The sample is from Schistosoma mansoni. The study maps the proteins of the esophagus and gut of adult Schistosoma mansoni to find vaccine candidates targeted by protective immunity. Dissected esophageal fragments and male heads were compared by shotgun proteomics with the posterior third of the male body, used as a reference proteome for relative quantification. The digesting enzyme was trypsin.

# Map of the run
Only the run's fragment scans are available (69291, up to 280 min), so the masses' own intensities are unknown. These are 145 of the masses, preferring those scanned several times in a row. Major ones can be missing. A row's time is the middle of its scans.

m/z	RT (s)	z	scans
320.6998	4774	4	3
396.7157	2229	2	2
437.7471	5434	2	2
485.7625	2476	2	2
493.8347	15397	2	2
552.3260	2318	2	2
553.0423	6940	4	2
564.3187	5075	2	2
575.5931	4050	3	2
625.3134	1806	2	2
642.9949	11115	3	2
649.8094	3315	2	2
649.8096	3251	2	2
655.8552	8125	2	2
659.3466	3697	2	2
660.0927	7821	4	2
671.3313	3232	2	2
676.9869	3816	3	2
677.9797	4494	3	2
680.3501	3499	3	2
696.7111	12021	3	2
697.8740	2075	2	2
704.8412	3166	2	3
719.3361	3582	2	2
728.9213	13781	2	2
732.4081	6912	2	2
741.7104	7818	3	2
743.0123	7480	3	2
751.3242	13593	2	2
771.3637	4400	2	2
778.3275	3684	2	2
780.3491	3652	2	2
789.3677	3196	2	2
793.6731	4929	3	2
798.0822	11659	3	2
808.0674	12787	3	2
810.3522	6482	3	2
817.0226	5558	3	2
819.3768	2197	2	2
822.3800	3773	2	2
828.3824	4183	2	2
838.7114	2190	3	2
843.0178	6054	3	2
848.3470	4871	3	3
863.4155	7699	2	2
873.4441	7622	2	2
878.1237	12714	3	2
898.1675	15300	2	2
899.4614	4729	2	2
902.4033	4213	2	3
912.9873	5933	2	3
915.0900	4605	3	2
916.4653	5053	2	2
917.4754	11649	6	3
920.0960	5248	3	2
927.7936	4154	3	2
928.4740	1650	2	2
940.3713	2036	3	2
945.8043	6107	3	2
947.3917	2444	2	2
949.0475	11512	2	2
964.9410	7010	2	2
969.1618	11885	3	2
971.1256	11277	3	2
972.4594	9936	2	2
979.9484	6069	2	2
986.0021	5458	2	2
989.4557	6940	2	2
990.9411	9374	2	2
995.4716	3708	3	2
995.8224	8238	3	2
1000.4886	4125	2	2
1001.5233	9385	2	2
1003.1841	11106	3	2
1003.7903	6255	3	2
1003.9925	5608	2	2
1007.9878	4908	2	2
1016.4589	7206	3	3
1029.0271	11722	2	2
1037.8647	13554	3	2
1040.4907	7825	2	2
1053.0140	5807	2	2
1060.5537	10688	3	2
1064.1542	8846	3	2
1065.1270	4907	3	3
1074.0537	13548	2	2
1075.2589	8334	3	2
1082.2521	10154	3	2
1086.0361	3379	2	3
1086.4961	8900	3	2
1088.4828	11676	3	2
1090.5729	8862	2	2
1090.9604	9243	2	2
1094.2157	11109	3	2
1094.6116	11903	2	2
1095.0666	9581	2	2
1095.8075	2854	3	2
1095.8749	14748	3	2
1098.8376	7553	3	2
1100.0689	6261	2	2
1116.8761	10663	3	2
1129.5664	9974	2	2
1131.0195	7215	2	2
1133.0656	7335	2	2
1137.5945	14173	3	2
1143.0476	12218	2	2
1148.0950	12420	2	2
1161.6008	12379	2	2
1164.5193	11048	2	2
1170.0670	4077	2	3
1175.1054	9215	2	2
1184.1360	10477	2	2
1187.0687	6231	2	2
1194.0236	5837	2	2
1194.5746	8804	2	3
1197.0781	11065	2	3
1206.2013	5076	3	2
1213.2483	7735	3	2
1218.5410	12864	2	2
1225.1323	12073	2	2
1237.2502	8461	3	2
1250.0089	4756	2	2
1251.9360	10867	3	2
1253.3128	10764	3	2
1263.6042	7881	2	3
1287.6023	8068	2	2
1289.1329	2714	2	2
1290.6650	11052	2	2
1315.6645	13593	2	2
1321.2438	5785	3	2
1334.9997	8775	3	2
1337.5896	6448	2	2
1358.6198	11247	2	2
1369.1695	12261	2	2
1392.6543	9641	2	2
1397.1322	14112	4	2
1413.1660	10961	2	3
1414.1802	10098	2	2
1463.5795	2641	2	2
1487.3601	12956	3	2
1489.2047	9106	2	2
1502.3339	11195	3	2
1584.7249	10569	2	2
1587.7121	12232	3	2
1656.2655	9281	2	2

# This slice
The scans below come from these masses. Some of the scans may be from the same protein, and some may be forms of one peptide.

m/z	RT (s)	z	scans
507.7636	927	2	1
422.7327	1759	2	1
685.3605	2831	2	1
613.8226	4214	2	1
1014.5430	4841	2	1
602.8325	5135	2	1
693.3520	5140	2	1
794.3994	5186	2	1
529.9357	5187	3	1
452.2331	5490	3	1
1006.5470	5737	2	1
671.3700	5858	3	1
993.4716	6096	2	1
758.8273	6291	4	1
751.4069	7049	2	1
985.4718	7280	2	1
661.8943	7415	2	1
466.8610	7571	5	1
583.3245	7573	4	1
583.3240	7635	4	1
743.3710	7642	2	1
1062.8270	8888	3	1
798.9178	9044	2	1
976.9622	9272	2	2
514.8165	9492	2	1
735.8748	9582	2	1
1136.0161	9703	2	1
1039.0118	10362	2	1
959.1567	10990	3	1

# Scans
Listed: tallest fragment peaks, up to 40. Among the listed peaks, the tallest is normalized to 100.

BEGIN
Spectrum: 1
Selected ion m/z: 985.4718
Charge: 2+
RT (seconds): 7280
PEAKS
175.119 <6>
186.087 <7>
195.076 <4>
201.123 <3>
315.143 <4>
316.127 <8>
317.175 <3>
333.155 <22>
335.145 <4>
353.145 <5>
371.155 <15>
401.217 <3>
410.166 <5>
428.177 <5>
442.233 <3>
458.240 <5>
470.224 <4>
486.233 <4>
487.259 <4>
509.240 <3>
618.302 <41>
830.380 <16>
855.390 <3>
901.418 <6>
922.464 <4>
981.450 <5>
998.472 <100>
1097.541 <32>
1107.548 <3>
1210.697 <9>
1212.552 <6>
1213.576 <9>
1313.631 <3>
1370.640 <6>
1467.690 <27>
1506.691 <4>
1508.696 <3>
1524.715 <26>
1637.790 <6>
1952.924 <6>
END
Candidates: {"QGFLGPGTDVPAPDMGTGPR": 0.99}
From: Glutamate dehydrogenase (G4LYZ1)
Fragment matches:
175.119 → y1 +R
487.259 → y5
618.302 → y6 +M
830.380 → y8 +PD
901.418 → y9 +A
998.472 → y10 +P
1097.541 → y11 +V
1370.640 → y14 +GTD
1467.690 → y15 +P
1524.715 → y16 +G
1637.790 → y17 +L
186.087 → b2 +QG
333.155 → b3 +F
981.450 → y10-17
1506.691 → y16-18
315.143 → b3-18
316.127 → b3-17
486.233 → b5-17
371.155 → int(PGTD)
470.224 → int(PGTDV)

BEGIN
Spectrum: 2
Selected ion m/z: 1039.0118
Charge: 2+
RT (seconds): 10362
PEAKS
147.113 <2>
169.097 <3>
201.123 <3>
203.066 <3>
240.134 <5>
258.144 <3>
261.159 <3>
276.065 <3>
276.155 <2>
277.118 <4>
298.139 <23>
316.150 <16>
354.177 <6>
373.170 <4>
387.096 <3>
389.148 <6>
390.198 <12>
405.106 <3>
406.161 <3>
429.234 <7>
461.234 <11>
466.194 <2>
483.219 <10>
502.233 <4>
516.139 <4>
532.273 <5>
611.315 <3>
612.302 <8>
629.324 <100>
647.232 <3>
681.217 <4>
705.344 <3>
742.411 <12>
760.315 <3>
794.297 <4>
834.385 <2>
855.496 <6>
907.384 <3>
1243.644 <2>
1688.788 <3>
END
Candidates: {"DSLLFEEC(cam)DILIPAANEK": 0.99}
From: Glutamate dehydrogenase (G4LYZ1)
Fragment matches:
147.113 → y1 +K
276.155 → y2 +E
390.198 → y3 +N
461.234 → y4 +A
532.273 → y5 +A
629.324 → y6 +P
742.411 → y7 +I
855.496 → y8 +L
1243.644 → y11 +C(cam)DI
203.066 → b2 +DS
316.150 → b3 +L
429.234 → b4 +L
705.344 → b6 +FE
834.385 → b7 +E
258.144 → y2-18
373.170 → y3-17
611.315 → y6-18
612.302 → y6-17
298.139 → b3-18
169.097 → int(PA)
201.123 → int(SL)
240.134 → int(PAA)
261.159 → int(LF)
276.065 → int(C(cam)D)
277.118 → int(FE)
354.177 → int(PAAN)
387.096 → int(EC(cam)D-18)
389.148 → int(C(cam)DI)
405.106 → int(EC(cam)D)
406.161 → int(FEE)
483.219 → int(PAANE)
502.233 → int(C(cam)DIL)

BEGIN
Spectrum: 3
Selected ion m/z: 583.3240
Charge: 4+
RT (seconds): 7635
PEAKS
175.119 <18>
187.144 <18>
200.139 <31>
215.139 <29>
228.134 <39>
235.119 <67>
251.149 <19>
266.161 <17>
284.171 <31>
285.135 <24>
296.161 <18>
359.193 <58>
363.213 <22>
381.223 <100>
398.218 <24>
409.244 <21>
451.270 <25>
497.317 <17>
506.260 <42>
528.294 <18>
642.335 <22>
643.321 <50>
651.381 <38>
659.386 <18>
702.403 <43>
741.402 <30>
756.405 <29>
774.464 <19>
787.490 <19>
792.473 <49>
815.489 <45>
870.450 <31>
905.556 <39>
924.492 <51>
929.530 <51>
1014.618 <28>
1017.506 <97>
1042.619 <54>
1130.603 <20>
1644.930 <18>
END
Candidates: {"GTLNIIRPPTHIFEVNFPHK": 0.90}
From: Glutamate dehydrogenase (G4LYZ1)
Fragment matches:
284.171 → y2 +HK
381.223 → y3 +P
528.294 → y4 +F
642.335 → y5 +N
741.402 → y6 +V
870.450 → y7 +E
1017.506 → y8 +F
1130.603 → y9 +I
266.161 → y2-18
363.213 → y3-18
296.161 → int(PPT)
398.218 → int(HIF)
497.317 → int(NIIR)

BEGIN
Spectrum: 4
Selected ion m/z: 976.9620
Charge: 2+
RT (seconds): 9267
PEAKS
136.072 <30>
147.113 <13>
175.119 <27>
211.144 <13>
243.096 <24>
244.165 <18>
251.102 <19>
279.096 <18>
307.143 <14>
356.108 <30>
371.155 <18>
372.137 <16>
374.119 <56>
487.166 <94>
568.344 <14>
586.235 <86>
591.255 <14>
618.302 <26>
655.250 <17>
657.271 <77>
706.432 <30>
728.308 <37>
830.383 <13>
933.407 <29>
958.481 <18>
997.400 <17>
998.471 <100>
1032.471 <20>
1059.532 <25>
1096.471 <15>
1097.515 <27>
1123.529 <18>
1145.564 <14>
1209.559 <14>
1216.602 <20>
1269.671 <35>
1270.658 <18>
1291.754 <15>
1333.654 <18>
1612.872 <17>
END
Relative to scan 1, the neutral mass is about 17.02 Da lighter. The peaks in common include that scan's y1, y6, y8 and y10.
Candidates: {"(pyro)-QGFLGPGTDVPAPDMGTGPR": 0.60, "other": 0.40}
From: Glutamate dehydrogenase (G4LYZ1), if the peptide is right
Fragment matches:
175.119 → y1 +R
618.302 → y6
830.383 → y8 +PD
998.471 → y10 +PA

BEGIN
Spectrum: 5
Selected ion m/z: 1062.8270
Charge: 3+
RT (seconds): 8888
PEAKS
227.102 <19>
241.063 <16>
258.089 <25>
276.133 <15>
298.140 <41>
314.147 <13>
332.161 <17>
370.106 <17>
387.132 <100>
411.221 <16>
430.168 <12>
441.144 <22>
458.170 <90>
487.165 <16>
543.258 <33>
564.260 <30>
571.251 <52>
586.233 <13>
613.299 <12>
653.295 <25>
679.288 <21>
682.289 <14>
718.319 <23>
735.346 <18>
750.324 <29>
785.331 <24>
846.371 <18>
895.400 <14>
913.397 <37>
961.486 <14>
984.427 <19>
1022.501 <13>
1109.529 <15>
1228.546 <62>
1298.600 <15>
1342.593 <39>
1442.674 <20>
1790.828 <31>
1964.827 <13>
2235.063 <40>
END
Candidates: unknown

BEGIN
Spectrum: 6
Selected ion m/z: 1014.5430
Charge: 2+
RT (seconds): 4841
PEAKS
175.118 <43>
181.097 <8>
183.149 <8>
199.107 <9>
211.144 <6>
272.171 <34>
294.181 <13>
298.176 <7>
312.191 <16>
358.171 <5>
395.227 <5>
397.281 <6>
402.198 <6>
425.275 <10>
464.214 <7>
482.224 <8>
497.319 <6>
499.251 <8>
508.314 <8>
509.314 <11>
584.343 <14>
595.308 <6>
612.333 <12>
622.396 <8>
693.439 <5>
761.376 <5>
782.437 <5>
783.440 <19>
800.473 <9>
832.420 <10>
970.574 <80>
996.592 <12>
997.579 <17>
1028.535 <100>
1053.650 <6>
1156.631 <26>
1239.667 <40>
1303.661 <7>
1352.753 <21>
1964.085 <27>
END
Candidates: {"PLSSNLLM(ox)KPVASSSVEPR": 0.99}
From: L-lactate dehydrogenase (G4VQZ4)
Fragment matches:
175.118 → y1 +R
272.171 → y2 +P
761.376 → y7
832.420 → y8 +A
1028.535 → y10 +PV
1156.631 → y11 +K
1303.661 → y12 +M(ox)
211.144 → b2 +PL
298.176 → b3 +S
499.251 → b5 +SN
612.333 → b6 +L
1239.667 → y12-64
1352.753 → y13-64
482.224 → b5-17
595.308 → b6-17
183.149 → a2
584.343 → a6
402.198 → int(LSSN)

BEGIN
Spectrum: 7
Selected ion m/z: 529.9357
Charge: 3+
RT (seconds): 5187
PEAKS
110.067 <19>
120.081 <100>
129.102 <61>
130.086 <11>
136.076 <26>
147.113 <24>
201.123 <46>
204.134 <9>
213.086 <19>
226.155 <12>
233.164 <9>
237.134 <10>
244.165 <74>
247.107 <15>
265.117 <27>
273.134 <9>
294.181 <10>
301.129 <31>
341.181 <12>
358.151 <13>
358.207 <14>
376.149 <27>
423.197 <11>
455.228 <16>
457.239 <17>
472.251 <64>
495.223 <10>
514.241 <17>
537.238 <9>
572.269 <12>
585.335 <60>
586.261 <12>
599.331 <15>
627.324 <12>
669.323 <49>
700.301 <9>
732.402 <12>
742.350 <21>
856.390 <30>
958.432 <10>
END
Candidates: {"GVYHGIDNFLNNPK": 0.99}
From: Glutamate dehydrogenase (G4LYZ1)
Fragment matches:
147.113 → y1 +K
244.165 → y2 +P
358.207 → y3 +N
472.251 → y4 +N
585.335 → y5 +L
732.402 → y6 +F
514.241 → b5
627.324 → b6 +I
742.350 → b7 +D
856.390 → b8 +N
130.086 → y1-17
226.155 → y2-18
341.181 → y3-17
455.228 → y4-17
129.102 → a2
599.331 → a6
273.134 → int(YH-28)
301.129 → int(YH)
358.151 → int(YHG)
423.197 → int(HGID)
120.081 → Imm-F
136.076 → Imm-Y

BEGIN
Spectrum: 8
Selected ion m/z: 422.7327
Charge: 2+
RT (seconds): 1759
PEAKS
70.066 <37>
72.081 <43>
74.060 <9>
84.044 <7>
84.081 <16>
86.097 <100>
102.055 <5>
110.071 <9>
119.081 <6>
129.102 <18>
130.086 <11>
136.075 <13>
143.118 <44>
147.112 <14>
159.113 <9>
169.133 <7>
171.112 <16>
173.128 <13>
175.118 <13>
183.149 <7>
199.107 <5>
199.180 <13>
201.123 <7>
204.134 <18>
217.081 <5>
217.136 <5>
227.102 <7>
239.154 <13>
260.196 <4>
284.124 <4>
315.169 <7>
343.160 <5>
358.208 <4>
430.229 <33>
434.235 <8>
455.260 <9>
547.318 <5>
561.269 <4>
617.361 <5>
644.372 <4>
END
Candidates: {"AVLMPEGK": 0.99}
From: Rac GTPase (Rac, Q8I898)
Fragment matches:
147.112 → y1 +K
204.134 → y2 +G
430.229 → y4 +PE
561.269 → y5 +M
171.112 → b2 +AV
129.102 → y1-18
130.086 → y1-17
315.169 → y3-18
143.118 → a2
199.107 → int(PE-28)
227.102 → int(PE)
284.124 → int(PEG)
70.066 → Imm-P
72.081 → Imm-V
84.044 → Imm-E-18
84.081 → Imm-K-17
86.097 → Imm-L/I
102.055 → Imm-E

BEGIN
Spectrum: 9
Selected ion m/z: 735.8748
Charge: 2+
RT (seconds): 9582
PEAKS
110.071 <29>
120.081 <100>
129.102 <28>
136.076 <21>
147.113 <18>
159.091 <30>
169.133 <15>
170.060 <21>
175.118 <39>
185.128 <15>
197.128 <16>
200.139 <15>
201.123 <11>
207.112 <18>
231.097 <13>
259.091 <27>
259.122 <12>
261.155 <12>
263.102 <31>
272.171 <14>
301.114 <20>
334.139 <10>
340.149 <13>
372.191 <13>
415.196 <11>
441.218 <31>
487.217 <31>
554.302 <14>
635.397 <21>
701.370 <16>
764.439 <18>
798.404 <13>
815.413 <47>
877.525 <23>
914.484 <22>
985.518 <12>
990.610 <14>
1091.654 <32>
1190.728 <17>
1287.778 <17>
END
Candidates: {"IASIHSC(cam)FGGGHVK with an M+1 precursor": 0.25, "EEVMALAALMTYK with an M+1 precursor": 0.20, "other": 0.55}
Fragment matches, assuming the first:
147.113 → y1 +K
554.302 → y6
701.370 → y7 +F
185.128 → b2 +IA
129.102 → y1-18
110.071 → Imm-H
120.081 → Imm-F

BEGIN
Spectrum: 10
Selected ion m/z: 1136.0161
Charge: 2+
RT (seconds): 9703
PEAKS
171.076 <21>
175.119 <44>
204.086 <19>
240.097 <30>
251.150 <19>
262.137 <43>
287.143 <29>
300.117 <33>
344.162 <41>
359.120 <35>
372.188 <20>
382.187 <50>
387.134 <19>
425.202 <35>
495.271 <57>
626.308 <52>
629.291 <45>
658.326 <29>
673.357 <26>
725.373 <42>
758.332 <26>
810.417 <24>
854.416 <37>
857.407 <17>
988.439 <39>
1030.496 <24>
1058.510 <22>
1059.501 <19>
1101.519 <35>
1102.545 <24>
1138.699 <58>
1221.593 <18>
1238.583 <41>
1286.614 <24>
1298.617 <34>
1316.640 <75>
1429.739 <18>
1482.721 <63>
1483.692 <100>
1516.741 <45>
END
Candidates: {"STEQDDIPFHLMVEGFYDK": 0.99}
From: Glutamate dehydrogenase (G4LYZ1)
Fragment matches:
262.137 → y2 +DK
425.202 → y3 +Y
629.291 → y5 +GF
758.332 → y6 +E
857.407 → y7 +V
988.439 → y8 +M
1101.519 → y9 +L
1238.583 → y10 +H
1482.721 → y12 +PF
171.076 → b2-18
300.117 → b3-18
359.120 → int(QDD)
382.187 → int(PFH)
495.271 → int(IPFH)
626.308 → int(PFHLM)
725.373 → int(PFHLMV)

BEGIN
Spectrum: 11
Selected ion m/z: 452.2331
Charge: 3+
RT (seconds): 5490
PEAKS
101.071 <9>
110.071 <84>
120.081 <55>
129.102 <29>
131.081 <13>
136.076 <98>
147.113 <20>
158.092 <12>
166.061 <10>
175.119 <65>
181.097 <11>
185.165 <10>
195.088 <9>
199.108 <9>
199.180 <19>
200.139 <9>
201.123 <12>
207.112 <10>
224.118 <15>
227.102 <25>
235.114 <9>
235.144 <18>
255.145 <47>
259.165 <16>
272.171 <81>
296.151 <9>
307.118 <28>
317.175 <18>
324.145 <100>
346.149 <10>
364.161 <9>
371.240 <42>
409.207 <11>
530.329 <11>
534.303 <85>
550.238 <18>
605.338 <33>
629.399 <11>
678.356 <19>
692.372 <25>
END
Candidates: {"WHPEISAYVPR": 0.99}
From: Rac GTPase (Rac, Q8I898)
Fragment matches:
175.119 → y1 +R
272.171 → y2 +P
371.240 → y3 +V
534.303 → y4 +Y
605.338 → y5 +A
692.372 → y6 +S
324.145 → b2 +WH
550.238 → b4 +PE
158.092 → y1-17
255.145 → y2-17
296.151 → a2
199.108 → int(PE-28)
201.123 → int(IS)
227.102 → int(PE)
346.149 → int(HPE-18)
364.161 → int(HPE)
110.071 → Imm-H
136.076 → Imm-Y

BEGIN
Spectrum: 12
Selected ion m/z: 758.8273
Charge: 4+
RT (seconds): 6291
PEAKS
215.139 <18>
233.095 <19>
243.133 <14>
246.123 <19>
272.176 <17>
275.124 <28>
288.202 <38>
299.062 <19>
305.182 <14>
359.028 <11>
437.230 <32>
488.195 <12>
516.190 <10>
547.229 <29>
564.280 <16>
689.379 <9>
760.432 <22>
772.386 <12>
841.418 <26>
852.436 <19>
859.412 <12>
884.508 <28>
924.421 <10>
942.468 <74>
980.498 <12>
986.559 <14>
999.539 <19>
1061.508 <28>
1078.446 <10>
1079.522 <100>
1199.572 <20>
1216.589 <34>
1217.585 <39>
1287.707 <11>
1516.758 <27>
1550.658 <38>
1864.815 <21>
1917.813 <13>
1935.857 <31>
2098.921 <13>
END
Candidates: {"EMSWIADTYANTVGHNDMHSHAC(cam)VTGK": 0.90}
From: Glutamate dehydrogenase (G4LYZ1)
Fragment matches:
305.182 → y3 +TGK
564.280 → y5 +C(cam)V
772.386 → y7 +HA
859.412 → y8 +S
1550.658 → y14
1864.815 → y17 +NTV
1935.857 → y18 +A
2098.921 → y19 +Y
516.190 → b4-18
1078.446 → b19-18^2+
233.095 → a2

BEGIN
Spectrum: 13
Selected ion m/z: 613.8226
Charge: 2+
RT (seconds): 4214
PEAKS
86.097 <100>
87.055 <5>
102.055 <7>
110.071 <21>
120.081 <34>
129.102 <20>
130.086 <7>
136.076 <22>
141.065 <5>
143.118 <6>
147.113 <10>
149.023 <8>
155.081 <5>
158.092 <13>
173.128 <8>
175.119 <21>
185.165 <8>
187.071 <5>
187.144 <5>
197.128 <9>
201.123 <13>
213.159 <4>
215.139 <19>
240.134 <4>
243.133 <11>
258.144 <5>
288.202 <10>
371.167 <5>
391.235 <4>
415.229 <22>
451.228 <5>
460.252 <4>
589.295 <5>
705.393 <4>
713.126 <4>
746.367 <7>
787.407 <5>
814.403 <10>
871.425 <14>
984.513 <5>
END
Candidates: {"LEIGPQEVADR": 0.99}
From: Proline--tRNA ligase (A0A3Q0KMZ1)
Fragment matches:
175.119 → y1 +R
460.252 → y4 +VAD
589.295 → y5 +E
814.403 → y7 +PQ
871.425 → y8 +G
984.513 → y9 +I
243.133 → b2 +LE
158.092 → y1-17
215.139 → a2
155.081 → int(GP)
187.071 → int(AD)
86.097 → Imm-L/I
102.055 → Imm-E

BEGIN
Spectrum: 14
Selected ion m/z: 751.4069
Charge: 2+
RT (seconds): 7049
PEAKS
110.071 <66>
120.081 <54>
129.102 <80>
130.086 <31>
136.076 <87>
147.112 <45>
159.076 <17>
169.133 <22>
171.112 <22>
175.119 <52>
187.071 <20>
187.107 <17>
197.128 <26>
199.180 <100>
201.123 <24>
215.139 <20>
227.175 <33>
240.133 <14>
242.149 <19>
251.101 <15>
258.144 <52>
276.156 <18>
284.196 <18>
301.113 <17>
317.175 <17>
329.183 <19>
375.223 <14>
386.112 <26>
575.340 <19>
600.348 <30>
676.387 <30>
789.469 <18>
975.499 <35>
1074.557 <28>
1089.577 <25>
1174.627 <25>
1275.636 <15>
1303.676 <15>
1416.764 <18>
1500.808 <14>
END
Candidates: {"SVAAVVGSVSPELMR": 0.90}
From: Eukaryotic translation initiation factor 2c,putative (A0A5K4EIZ2)
Fragment matches:
175.119 → y1 +R
975.499 → y9
1074.557 → y10 +V
187.107 → b2 +SV
258.144 → b3 +A
329.183 → b4 +A
240.133 → b3-18

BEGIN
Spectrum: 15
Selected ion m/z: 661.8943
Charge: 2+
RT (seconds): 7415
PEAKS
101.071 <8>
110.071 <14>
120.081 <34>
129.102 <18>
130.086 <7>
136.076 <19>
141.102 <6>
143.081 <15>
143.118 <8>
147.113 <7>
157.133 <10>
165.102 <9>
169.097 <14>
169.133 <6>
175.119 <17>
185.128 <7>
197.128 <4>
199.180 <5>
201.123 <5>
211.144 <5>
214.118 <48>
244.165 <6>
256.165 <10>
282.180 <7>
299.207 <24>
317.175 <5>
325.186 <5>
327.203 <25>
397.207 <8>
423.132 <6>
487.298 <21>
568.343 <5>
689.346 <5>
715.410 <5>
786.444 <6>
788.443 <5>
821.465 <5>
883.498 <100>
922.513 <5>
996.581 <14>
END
Candidates: {"AAAIIPALDLAQR": 0.99}
From: Putative nadh-ubiquinone oxidoreductase 24 kD subunit (G4VK53)
Fragment matches:
175.119 → y1 +R
487.298 → y4 +LAQ
715.410 → y6 +LD
786.444 → y7 +A
883.498 → y8 +P
996.581 → y9 +I
143.081 → b2 +AA
214.118 → b3 +A
327.203 → b4 +I
299.207 → a4
141.102 → int(PA-28)
157.133 → int(AI-28)
169.097 → int(PA)
185.128 → int(AI)
211.144 → int(IP)
256.165 → int(AAI)
282.180 → int(IPA)
397.207 → int(PALD)
101.071 → Imm-Q

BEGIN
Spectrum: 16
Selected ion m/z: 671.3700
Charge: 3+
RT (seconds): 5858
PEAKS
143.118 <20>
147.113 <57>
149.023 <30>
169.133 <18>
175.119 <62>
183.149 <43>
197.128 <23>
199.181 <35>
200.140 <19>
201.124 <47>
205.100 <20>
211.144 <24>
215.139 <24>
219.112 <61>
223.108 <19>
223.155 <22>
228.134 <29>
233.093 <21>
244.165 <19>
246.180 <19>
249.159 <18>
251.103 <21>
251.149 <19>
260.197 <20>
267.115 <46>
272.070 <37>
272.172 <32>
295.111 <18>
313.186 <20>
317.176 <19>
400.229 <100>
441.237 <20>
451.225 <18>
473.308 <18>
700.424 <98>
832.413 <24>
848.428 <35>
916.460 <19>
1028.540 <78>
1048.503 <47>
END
Relative to scan 6, the neutral mass is about 15.98 Da lighter. Recurring here: scan 6's b2, y1, y2, y8 and y10.
Candidates: {"PLSSNLLMKPVASSSVEPR": 0.90}
From: L-lactate dehydrogenase (G4VQZ4)
Fragment matches:
175.119 → y1 +R
272.172 → y2 +P
832.413 → y8
1028.540 → y10 +PV
211.144 → b2 +PL
183.149 → a2

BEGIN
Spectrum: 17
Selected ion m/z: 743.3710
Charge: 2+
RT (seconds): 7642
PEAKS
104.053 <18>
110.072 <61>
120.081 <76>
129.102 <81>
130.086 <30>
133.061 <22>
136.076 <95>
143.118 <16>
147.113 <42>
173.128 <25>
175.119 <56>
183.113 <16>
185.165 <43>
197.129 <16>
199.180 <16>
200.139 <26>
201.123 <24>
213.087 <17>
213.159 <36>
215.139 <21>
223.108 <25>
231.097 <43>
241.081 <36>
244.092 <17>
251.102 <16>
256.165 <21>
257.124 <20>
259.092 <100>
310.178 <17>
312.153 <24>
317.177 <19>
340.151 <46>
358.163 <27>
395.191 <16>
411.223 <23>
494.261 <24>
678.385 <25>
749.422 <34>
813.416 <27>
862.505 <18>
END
Candidates: {"EEVMALAALM(ox)TYK": 0.95}
From: Glutamate dehydrogenase (G4LYZ1)
Fragment matches:
147.113 → y1 +K
310.178 → y2 +Y
411.223 → y3 +T
813.416 → y7
259.092 → b2 +EE
358.163 → b3 +V
129.102 → y1-18
130.086 → y1-17
494.261 → y4-64
678.385 → y6-64
749.422 → y7-64
862.505 → y8-64
241.081 → b2-18
340.151 → b3-18
231.097 → a2
256.165 → int(ALA)
104.053 → Imm-M
136.076 → Imm-Y

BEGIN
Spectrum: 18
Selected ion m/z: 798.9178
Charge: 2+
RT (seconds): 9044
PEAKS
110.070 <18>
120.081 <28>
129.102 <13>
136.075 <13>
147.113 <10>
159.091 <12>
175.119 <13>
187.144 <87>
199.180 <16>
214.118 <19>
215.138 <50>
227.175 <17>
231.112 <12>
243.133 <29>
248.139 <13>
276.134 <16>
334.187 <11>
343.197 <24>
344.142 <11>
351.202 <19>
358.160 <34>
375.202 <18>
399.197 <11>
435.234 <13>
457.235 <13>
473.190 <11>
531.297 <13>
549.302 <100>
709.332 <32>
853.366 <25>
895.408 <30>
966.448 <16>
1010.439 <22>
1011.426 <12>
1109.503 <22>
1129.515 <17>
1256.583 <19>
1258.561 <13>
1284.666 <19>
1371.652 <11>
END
Candidates: {"VNVPMDSLINELPR": 0.60, "other": 0.40}
From: Proline--tRNA ligase (A0A3Q0KMZ1), if the peptide is right
Fragment matches:
175.119 → y1 +R
1284.666 → y11
214.118 → b2 +VN
Likely co-fragmented peptide: TIQFVDWC(cam)PTGFK (2+, m/z 799.89): y1 147.113, b2 215.138, b3 343.197, y3 351.202, y5 549.302, y6 709.332, y7 895.408, y8 1010.439, y9 1109.503, y10 1256.583

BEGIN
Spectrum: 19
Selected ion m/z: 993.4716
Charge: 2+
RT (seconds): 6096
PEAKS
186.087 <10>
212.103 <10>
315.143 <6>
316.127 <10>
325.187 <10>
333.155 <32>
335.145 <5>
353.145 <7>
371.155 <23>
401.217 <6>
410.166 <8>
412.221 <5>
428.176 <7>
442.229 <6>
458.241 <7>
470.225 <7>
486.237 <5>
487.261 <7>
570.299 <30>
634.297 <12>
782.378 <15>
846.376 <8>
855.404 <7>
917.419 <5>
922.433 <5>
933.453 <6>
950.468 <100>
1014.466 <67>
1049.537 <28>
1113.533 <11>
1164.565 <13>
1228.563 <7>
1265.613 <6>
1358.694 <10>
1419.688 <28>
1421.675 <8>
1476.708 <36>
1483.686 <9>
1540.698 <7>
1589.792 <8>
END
Compared with scan 1, the neutral mass is about 16.00 Da heavier. Recurring here: scan 1's b2, b3 and y5. Moved by the same mass: that scan's y6 to 634.297, y8 to 846.376, y9 to 917.419, y10 to 1014.466, y11 to 1113.533.
Candidates: {"QGFLGPGTDVPAPDM(ox)GTGPR": 0.99}
From: Glutamate dehydrogenase (G4LYZ1)
Fragment matches:
487.261 → y5
634.297 → y6 +M(ox)
846.376 → y8 +PD
917.419 → y9 +A
1014.466 → y10 +P
1113.533 → y11 +V
1228.563 → y12 +D
1483.686 → y15 +PGT
1540.698 → y16 +G
186.087 → b2 +QG
333.155 → b3 +F
570.299 → y6-64
782.378 → y8-64
950.468 → y10-64
1049.537 → y11-64
1164.565 → y12-64
1265.613 → y13-64
1419.688 → y15-64
1476.708 → y16-64
1589.792 → y17-64
315.143 → b3-18
316.127 → b3-17
486.237 → b5-17
855.404 → b9-18
212.103 → int(GPG)
325.187 → int(LGPG)
371.155 → int(PGTD)
470.225 → int(PGTDV)

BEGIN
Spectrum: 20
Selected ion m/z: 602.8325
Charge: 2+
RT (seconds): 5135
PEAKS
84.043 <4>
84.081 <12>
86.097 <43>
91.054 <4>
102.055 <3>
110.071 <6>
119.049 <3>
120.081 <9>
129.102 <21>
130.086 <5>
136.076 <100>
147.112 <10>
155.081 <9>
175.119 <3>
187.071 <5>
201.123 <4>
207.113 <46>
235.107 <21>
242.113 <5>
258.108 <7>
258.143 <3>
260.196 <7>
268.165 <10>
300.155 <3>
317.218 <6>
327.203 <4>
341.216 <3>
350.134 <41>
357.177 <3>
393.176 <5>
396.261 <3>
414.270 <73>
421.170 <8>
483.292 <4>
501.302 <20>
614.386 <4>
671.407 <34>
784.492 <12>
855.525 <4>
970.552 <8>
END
Candidates: {"YADAIGLSPGLK": 0.99}
From: Glutamate dehydrogenase (G4LYZ1)
Fragment matches:
147.112 → y1 +K
260.196 → y2 +L
317.218 → y3 +G
414.270 → y4 +P
501.302 → y5 +S
614.386 → y6 +L
671.407 → y7 +G
784.492 → y8 +I
855.525 → y9 +A
970.552 → y10 +D
235.107 → b2 +YA
350.134 → b3 +D
421.170 → b4 +A
129.102 → y1-18
130.086 → y1-17
396.261 → y4-18
483.292 → y5-18
327.203 → y7-18^2+
207.113 → a2
393.176 → a4
155.081 → int(PG)
187.071 → int(AD)
201.123 → int(LS)
242.113 → int(SPG)
258.108 → int(ADA)
258.143 → int(GLS)
268.165 → int(PGL)
300.155 → int(DAI)
357.177 → int(DAIG)
84.081 → Imm-K-17
86.097 → Imm-L/I
136.076 → Imm-Y

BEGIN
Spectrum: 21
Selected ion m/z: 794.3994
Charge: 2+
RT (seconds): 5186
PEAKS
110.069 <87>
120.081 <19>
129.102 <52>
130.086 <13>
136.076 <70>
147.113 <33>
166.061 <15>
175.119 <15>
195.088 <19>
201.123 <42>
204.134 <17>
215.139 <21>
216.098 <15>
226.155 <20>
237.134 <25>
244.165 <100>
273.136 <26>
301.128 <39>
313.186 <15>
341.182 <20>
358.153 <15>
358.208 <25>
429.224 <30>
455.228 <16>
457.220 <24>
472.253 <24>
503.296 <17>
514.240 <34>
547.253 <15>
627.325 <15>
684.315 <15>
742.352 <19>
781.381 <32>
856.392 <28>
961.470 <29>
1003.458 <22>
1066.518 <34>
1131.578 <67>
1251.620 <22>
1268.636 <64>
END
The same neutral mass as scan 7, at another charge and at about the same time. Shared peaks include that scan's b5, b6, b7, b8, y1, y2, y3 and y4.
Candidates: {"GVYHGIDNFLNNPK": 0.99}
From: Glutamate dehydrogenase (G4LYZ1)
Fragment matches:
147.113 → y1 +K
244.165 → y2 +P
358.208 → y3 +N
472.253 → y4 +N
961.470 → y8
1131.578 → y10 +GI
1268.636 → y11 +H
457.220 → b4
514.240 → b5 +G
627.325 → b6 +I
742.352 → b7 +D
856.392 → b8 +N
1003.458 → b9 +F
130.086 → y1-17
226.155 → y2-18
341.182 → y3-17
455.228 → y4-17
1251.620 → y11-17
129.102 → a2
429.224 → a4
195.088 → int(HG)
273.136 → int(YH-28)
301.128 → int(YH)
358.153 → int(YHG)
110.069 → Imm-H
120.081 → Imm-F
136.076 → Imm-Y

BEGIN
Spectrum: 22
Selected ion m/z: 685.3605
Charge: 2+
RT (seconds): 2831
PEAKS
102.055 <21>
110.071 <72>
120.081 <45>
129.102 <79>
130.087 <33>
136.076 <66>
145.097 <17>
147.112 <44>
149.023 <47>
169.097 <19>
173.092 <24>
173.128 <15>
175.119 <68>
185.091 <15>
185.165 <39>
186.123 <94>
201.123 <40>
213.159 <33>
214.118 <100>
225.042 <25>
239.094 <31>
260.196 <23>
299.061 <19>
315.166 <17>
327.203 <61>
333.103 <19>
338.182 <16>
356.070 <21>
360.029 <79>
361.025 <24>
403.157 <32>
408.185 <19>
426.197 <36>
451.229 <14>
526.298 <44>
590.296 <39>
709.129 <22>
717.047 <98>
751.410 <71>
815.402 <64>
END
Candidates: {"NVIVEPGAPAM(ox)GAK": 0.90}
From: Proline--tRNA ligase (A0A3Q0KMZ1)
Fragment matches:
147.112 → y1 +K
590.296 → y6
815.402 → y9 +PGA
214.118 → b2 +NV
327.203 → b3 +I
129.102 → y1-18
130.087 → y1-17
201.123 → y2-17
526.298 → y6-64
751.410 → y9-64
186.123 → a2
102.055 → Imm-E

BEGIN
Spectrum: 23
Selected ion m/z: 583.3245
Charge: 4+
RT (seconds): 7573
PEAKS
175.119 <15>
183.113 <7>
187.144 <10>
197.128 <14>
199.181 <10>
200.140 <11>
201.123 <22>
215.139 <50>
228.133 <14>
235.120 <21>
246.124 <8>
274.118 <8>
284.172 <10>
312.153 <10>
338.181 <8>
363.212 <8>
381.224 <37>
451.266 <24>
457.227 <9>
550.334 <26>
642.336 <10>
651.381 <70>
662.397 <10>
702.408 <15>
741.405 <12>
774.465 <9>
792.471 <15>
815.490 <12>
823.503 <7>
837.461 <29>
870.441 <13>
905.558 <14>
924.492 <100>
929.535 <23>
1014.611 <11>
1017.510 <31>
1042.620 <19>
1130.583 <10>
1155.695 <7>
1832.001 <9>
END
Same precursor as scan 3. Shared peaks include that scan's y2, y3, y5, y6, y7, y8 and y9.
Candidates: {"GTLNIIRPPTHIFEVNFPHK": 0.90}
From: Glutamate dehydrogenase (G4LYZ1)
Fragment matches:
284.172 → y2 +HK
381.224 → y3 +P
642.336 → y5 +NF
741.405 → y6 +V
870.441 → y7 +E
1017.510 → y8 +F
1130.583 → y9 +I
1832.001 → y15
363.212 → y3-18

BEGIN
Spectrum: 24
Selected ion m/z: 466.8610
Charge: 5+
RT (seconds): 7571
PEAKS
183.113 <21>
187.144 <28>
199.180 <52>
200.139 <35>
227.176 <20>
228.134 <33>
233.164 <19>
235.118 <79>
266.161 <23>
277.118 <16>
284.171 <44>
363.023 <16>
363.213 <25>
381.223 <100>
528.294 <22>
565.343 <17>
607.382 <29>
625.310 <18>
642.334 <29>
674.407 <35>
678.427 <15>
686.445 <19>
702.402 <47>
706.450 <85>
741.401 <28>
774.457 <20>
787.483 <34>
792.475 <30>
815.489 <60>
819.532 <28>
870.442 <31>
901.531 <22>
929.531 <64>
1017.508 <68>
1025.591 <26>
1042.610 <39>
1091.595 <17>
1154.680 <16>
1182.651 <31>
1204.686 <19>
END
Same neutral mass as scan 23, at another charge and at about the same time. The peaks in common include scan 23's y2, y3, y5, y6, y7 and y8.
Candidates: {"GTLNIIRPPTHIFEVNFPHK": 0.90}
From: Glutamate dehydrogenase (G4LYZ1)
Fragment matches:
284.171 → y2 +HK
381.223 → y3 +P
528.294 → y4 +F
642.334 → y5 +N
741.401 → y6 +V
870.442 → y7 +E
1017.508 → y8 +F
266.161 → y2-18
363.213 → y3-18
625.310 → y5-17

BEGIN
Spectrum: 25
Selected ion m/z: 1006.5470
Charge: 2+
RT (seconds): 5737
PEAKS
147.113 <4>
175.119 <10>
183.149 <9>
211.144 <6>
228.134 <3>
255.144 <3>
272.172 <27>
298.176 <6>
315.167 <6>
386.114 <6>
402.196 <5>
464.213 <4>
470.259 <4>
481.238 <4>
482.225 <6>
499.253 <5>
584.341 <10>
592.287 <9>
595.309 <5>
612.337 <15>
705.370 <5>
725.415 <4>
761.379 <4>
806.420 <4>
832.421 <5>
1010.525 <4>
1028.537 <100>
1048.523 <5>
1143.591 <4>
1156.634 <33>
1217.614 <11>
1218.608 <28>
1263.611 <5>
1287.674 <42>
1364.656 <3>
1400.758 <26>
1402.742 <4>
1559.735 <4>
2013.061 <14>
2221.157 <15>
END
Same neutral mass as scan 16, at another charge, but 2 min earlier. Recurring here: scan 16's b2, y1, y2, y8 and y10.
Candidates: {"PLSSNLLMKPVASSSVEPR": 0.99}
From: L-lactate dehydrogenase (G4VQZ4)
Fragment matches:
175.119 → y1 +R
272.172 → y2 +P
761.379 → y7
832.421 → y8 +A
1028.537 → y10 +PV
1156.634 → y11 +K
1287.674 → y12 +M
1400.758 → y13 +L
211.144 → b2 +PL
298.176 → b3 +S
499.253 → b5 +SN
612.337 → b6 +L
725.415 → b7 +L
255.144 → y2-17
1010.525 → y10-18
481.238 → b5-18
482.225 → b5-17
595.309 → b6-17
183.149 → a2
584.341 → a6
228.134 → int(NL)
315.167 → int(SNL)
402.196 → int(LSSN)
Likely co-fragmented peptide: LFDC(cam)NTSQNQTLGSC(cam)LR (2+, m/z 1007.45): y5 592.287, y6 705.370, y7 806.420, y9 1048.523, y11 1263.611, y12 1364.656

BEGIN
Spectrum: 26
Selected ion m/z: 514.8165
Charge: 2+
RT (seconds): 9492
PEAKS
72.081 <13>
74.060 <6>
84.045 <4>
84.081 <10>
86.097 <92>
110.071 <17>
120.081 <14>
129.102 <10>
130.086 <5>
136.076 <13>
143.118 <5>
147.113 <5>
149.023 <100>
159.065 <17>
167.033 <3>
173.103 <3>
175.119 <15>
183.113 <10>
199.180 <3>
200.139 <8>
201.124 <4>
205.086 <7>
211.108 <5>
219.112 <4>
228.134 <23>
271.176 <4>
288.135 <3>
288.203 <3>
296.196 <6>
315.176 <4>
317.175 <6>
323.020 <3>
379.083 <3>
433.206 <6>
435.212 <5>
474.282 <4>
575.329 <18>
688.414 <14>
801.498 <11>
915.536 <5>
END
Candidates: {"LNLLTWLR": 0.99}
From: Very-long-chain (3R)-3-hydroxyacyl-CoA dehydratase (Q15ES5)
Fragment matches:
175.119 → y1 +R
288.203 → y2 +L
474.282 → y3 +W
575.329 → y4 +T
688.414 → y5 +L
801.498 → y6 +L
915.536 → y7 +N
228.134 → b2 +LN
271.176 → y2-17
211.108 → b2-17
200.139 → a2
288.135 → int(TW)
74.060 → Imm-T
86.097 → Imm-L/I

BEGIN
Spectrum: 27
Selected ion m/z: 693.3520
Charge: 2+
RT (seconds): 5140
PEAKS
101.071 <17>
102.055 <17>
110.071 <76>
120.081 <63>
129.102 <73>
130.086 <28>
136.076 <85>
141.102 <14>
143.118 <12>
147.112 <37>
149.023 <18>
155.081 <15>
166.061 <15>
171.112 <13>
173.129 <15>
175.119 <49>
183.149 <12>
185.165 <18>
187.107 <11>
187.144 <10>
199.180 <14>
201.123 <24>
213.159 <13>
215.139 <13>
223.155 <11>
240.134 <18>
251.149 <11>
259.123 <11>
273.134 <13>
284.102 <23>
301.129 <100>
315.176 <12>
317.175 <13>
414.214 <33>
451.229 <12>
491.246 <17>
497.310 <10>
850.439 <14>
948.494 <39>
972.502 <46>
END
Candidates: {"YHLPGLNEDSLK": 0.90}
From: Proline--tRNA ligase (A0A3Q0KMZ1)
Fragment matches:
147.112 → y1 +K
972.502 → y9
301.129 → b2 +YH
414.214 → b3 +L
129.102 → y1-18
130.086 → y1-17
273.134 → a2
102.055 → Imm-E
110.071 → Imm-H
136.076 → Imm-Y

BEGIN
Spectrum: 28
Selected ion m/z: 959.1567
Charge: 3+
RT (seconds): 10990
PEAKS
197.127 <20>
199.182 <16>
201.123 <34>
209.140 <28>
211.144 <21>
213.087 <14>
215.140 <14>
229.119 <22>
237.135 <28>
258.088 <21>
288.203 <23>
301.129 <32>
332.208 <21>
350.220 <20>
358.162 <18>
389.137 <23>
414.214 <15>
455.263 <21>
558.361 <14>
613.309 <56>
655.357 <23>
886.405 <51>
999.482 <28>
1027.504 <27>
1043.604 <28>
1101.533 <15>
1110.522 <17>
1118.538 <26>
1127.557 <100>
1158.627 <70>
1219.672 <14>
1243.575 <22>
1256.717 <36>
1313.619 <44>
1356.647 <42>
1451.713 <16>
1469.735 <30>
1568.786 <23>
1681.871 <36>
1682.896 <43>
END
Candidates: {"YHIQIC(cam)TTTPC(cam)MLGGVGSEVILNALK": 0.90}
From: Putative nadh-ubiquinone oxidoreductase 24 kD subunit (G4VK53)
Fragment matches:
558.361 → y5
1043.604 → y10
1256.717 → y13 +GGV
301.129 → b2 +YH
414.214 → b3 +I
655.357 → b5 +QI
1118.538 → b9
999.482 → b8-18

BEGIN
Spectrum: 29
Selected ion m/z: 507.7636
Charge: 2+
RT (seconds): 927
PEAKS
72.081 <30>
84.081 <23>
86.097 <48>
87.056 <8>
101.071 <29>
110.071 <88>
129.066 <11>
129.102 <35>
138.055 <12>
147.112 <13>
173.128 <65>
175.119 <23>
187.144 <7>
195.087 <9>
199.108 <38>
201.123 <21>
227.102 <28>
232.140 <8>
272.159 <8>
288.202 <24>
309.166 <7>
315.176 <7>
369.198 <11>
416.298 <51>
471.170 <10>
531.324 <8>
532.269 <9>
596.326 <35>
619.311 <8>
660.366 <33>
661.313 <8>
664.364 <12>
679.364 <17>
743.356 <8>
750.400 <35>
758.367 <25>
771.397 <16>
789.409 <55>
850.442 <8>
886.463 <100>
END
Candidates: {"GAPEEDLRK": 0.90}
Fragment matches:
147.112 → y1 +K
416.298 → y3 +LR
531.324 → y4 +D
660.366 → y5 +E
789.409 → y6 +E
886.463 → y7 +P
129.066 → b2 +GA
129.102 → y1-18
771.397 → y6-18
101.071 → a2
471.170 → int(PEED)
84.081 → Imm-K-17
86.097 → Imm-L/I
Likely co-fragmented peptide: SIAM(ox)GGIHGR (2+, m/z 507.76): y1 175.119, b2 201.123, y2 232.140, b3 272.159, y3 369.198, y6 596.326, y7 743.356

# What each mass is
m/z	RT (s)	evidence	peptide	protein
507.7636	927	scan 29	GAPEEDLRK	-
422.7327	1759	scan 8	AVLMPEGK	Rac
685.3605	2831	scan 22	NVIVEPGAPAM(ox)GAK	Proline--tRNA ligase (A0A3Q0KMZ1)
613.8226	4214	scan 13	LEIGPQEVADR	Proline--tRNA ligase (A0A3Q0KMZ1)
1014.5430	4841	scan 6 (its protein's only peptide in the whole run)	PLSSNLLM(ox)KPVASSSVEPR	L-lactate dehydrogenase (G4VQZ4) (rests on one peptide)
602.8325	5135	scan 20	YADAIGLSPGLK	Glutamate dehydrogenase (G4LYZ1)
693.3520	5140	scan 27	YHLPGLNEDSLK	Proline--tRNA ligase (A0A3Q0KMZ1)
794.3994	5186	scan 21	GVYHGIDNFLNNPK	Glutamate dehydrogenase (G4LYZ1)
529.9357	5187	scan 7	GVYHGIDNFLNNPK	Glutamate dehydrogenase (G4LYZ1)
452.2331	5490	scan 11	WHPEISAYVPR	Rac
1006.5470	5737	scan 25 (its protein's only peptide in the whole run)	PLSSNLLMKPVASSSVEPR	L-lactate dehydrogenase (G4VQZ4) (rests on one peptide)
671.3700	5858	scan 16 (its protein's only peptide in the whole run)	PLSSNLLMKPVASSSVEPR	L-lactate dehydrogenase (G4VQZ4) (rests on one peptide)
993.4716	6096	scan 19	QGFLGPGTDVPAPDM(ox)GTGPR	Glutamate dehydrogenase (G4LYZ1)
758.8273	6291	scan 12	EMSWIADTYANTVGHNDMHSHAC(cam)VTGK	Glutamate dehydrogenase (G4LYZ1)
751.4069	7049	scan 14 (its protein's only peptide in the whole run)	SVAAVVGSVSPELMR	Eukaryotic translation initiation factor 2c,putative (A0A5K4EIZ2) (rests on one peptide)
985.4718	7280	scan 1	QGFLGPGTDVPAPDMGTGPR	Glutamate dehydrogenase (G4LYZ1)
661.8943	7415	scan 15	AAAIIPALDLAQR	Putative nadh-ubiquinone oxidoreductase 24 kD subunit (G4VK53)
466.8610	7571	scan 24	GTLNIIRPPTHIFEVNFPHK	Glutamate dehydrogenase (G4LYZ1)
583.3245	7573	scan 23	GTLNIIRPPTHIFEVNFPHK	Glutamate dehydrogenase (G4LYZ1)
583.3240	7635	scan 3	GTLNIIRPPTHIFEVNFPHK	Glutamate dehydrogenase (G4LYZ1)
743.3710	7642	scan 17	EEVMALAALM(ox)TYK	Glutamate dehydrogenase (G4LYZ1)
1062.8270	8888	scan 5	unlabelled	-
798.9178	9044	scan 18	VNVPMDSLINELPR (uncertain)	Proline--tRNA ligase (A0A3Q0KMZ1), if the peptide is right
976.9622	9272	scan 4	(pyro)-QGFLGPGTDVPAPDMGTGPR (uncertain)	Glutamate dehydrogenase (G4LYZ1), if the peptide is right
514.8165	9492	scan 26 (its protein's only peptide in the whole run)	LNLLTWLR	Very-long-chain (3R)-3-hydroxyacyl-CoA dehydratase (Q15ES5) (rests on one peptide)
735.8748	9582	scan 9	IASIHSC(cam)FGGGHVK with an M+1 precursor (only a guess)	-
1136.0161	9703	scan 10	STEQDDIPFHLMVEGFYDK	Glutamate dehydrogenase (G4LYZ1)
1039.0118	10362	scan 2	DSLLFEEC(cam)DILIPAANEK	Glutamate dehydrogenase (G4LYZ1)
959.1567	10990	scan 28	YHIQIC(cam)TTTPC(cam)MLGGVGSEVILNALK	Putative nadh-ubiquinone oxidoreductase 24 kD subunit (G4VK53)

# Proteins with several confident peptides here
- Scans 1, 2, 3, 7, 10, 12, 17, 19, 20, 21, 23 and 24: 8 peptides of Glutamate dehydrogenase (G4LYZ1). These scans cover residues 33-51, 79-98, 134-146, 187-233, 250-275 and 345-362 of its 473 residues. Scan 4 may belong here too.
- Scans 8 and 11: 2 peptides of Rac GTPase (Rac, Q8I898). These scans cover residues 97-107 and 171-178 of its 188 residues.
- Scans 13, 22 and 27: 3 peptides of Proline--tRNA ligase (A0A3Q0KMZ1). These scans cover residues 14-25, 1191-1201 and 1288-1301 of its 1346 residues. Scan 18 may belong here too.
- Scans 15 and 28: 2 peptides of Putative nadh-ubiquinone oxidoreductase 24 kD subunit (G4VK53). These scans cover residues 70-82 and 124-149 of its 248 residues.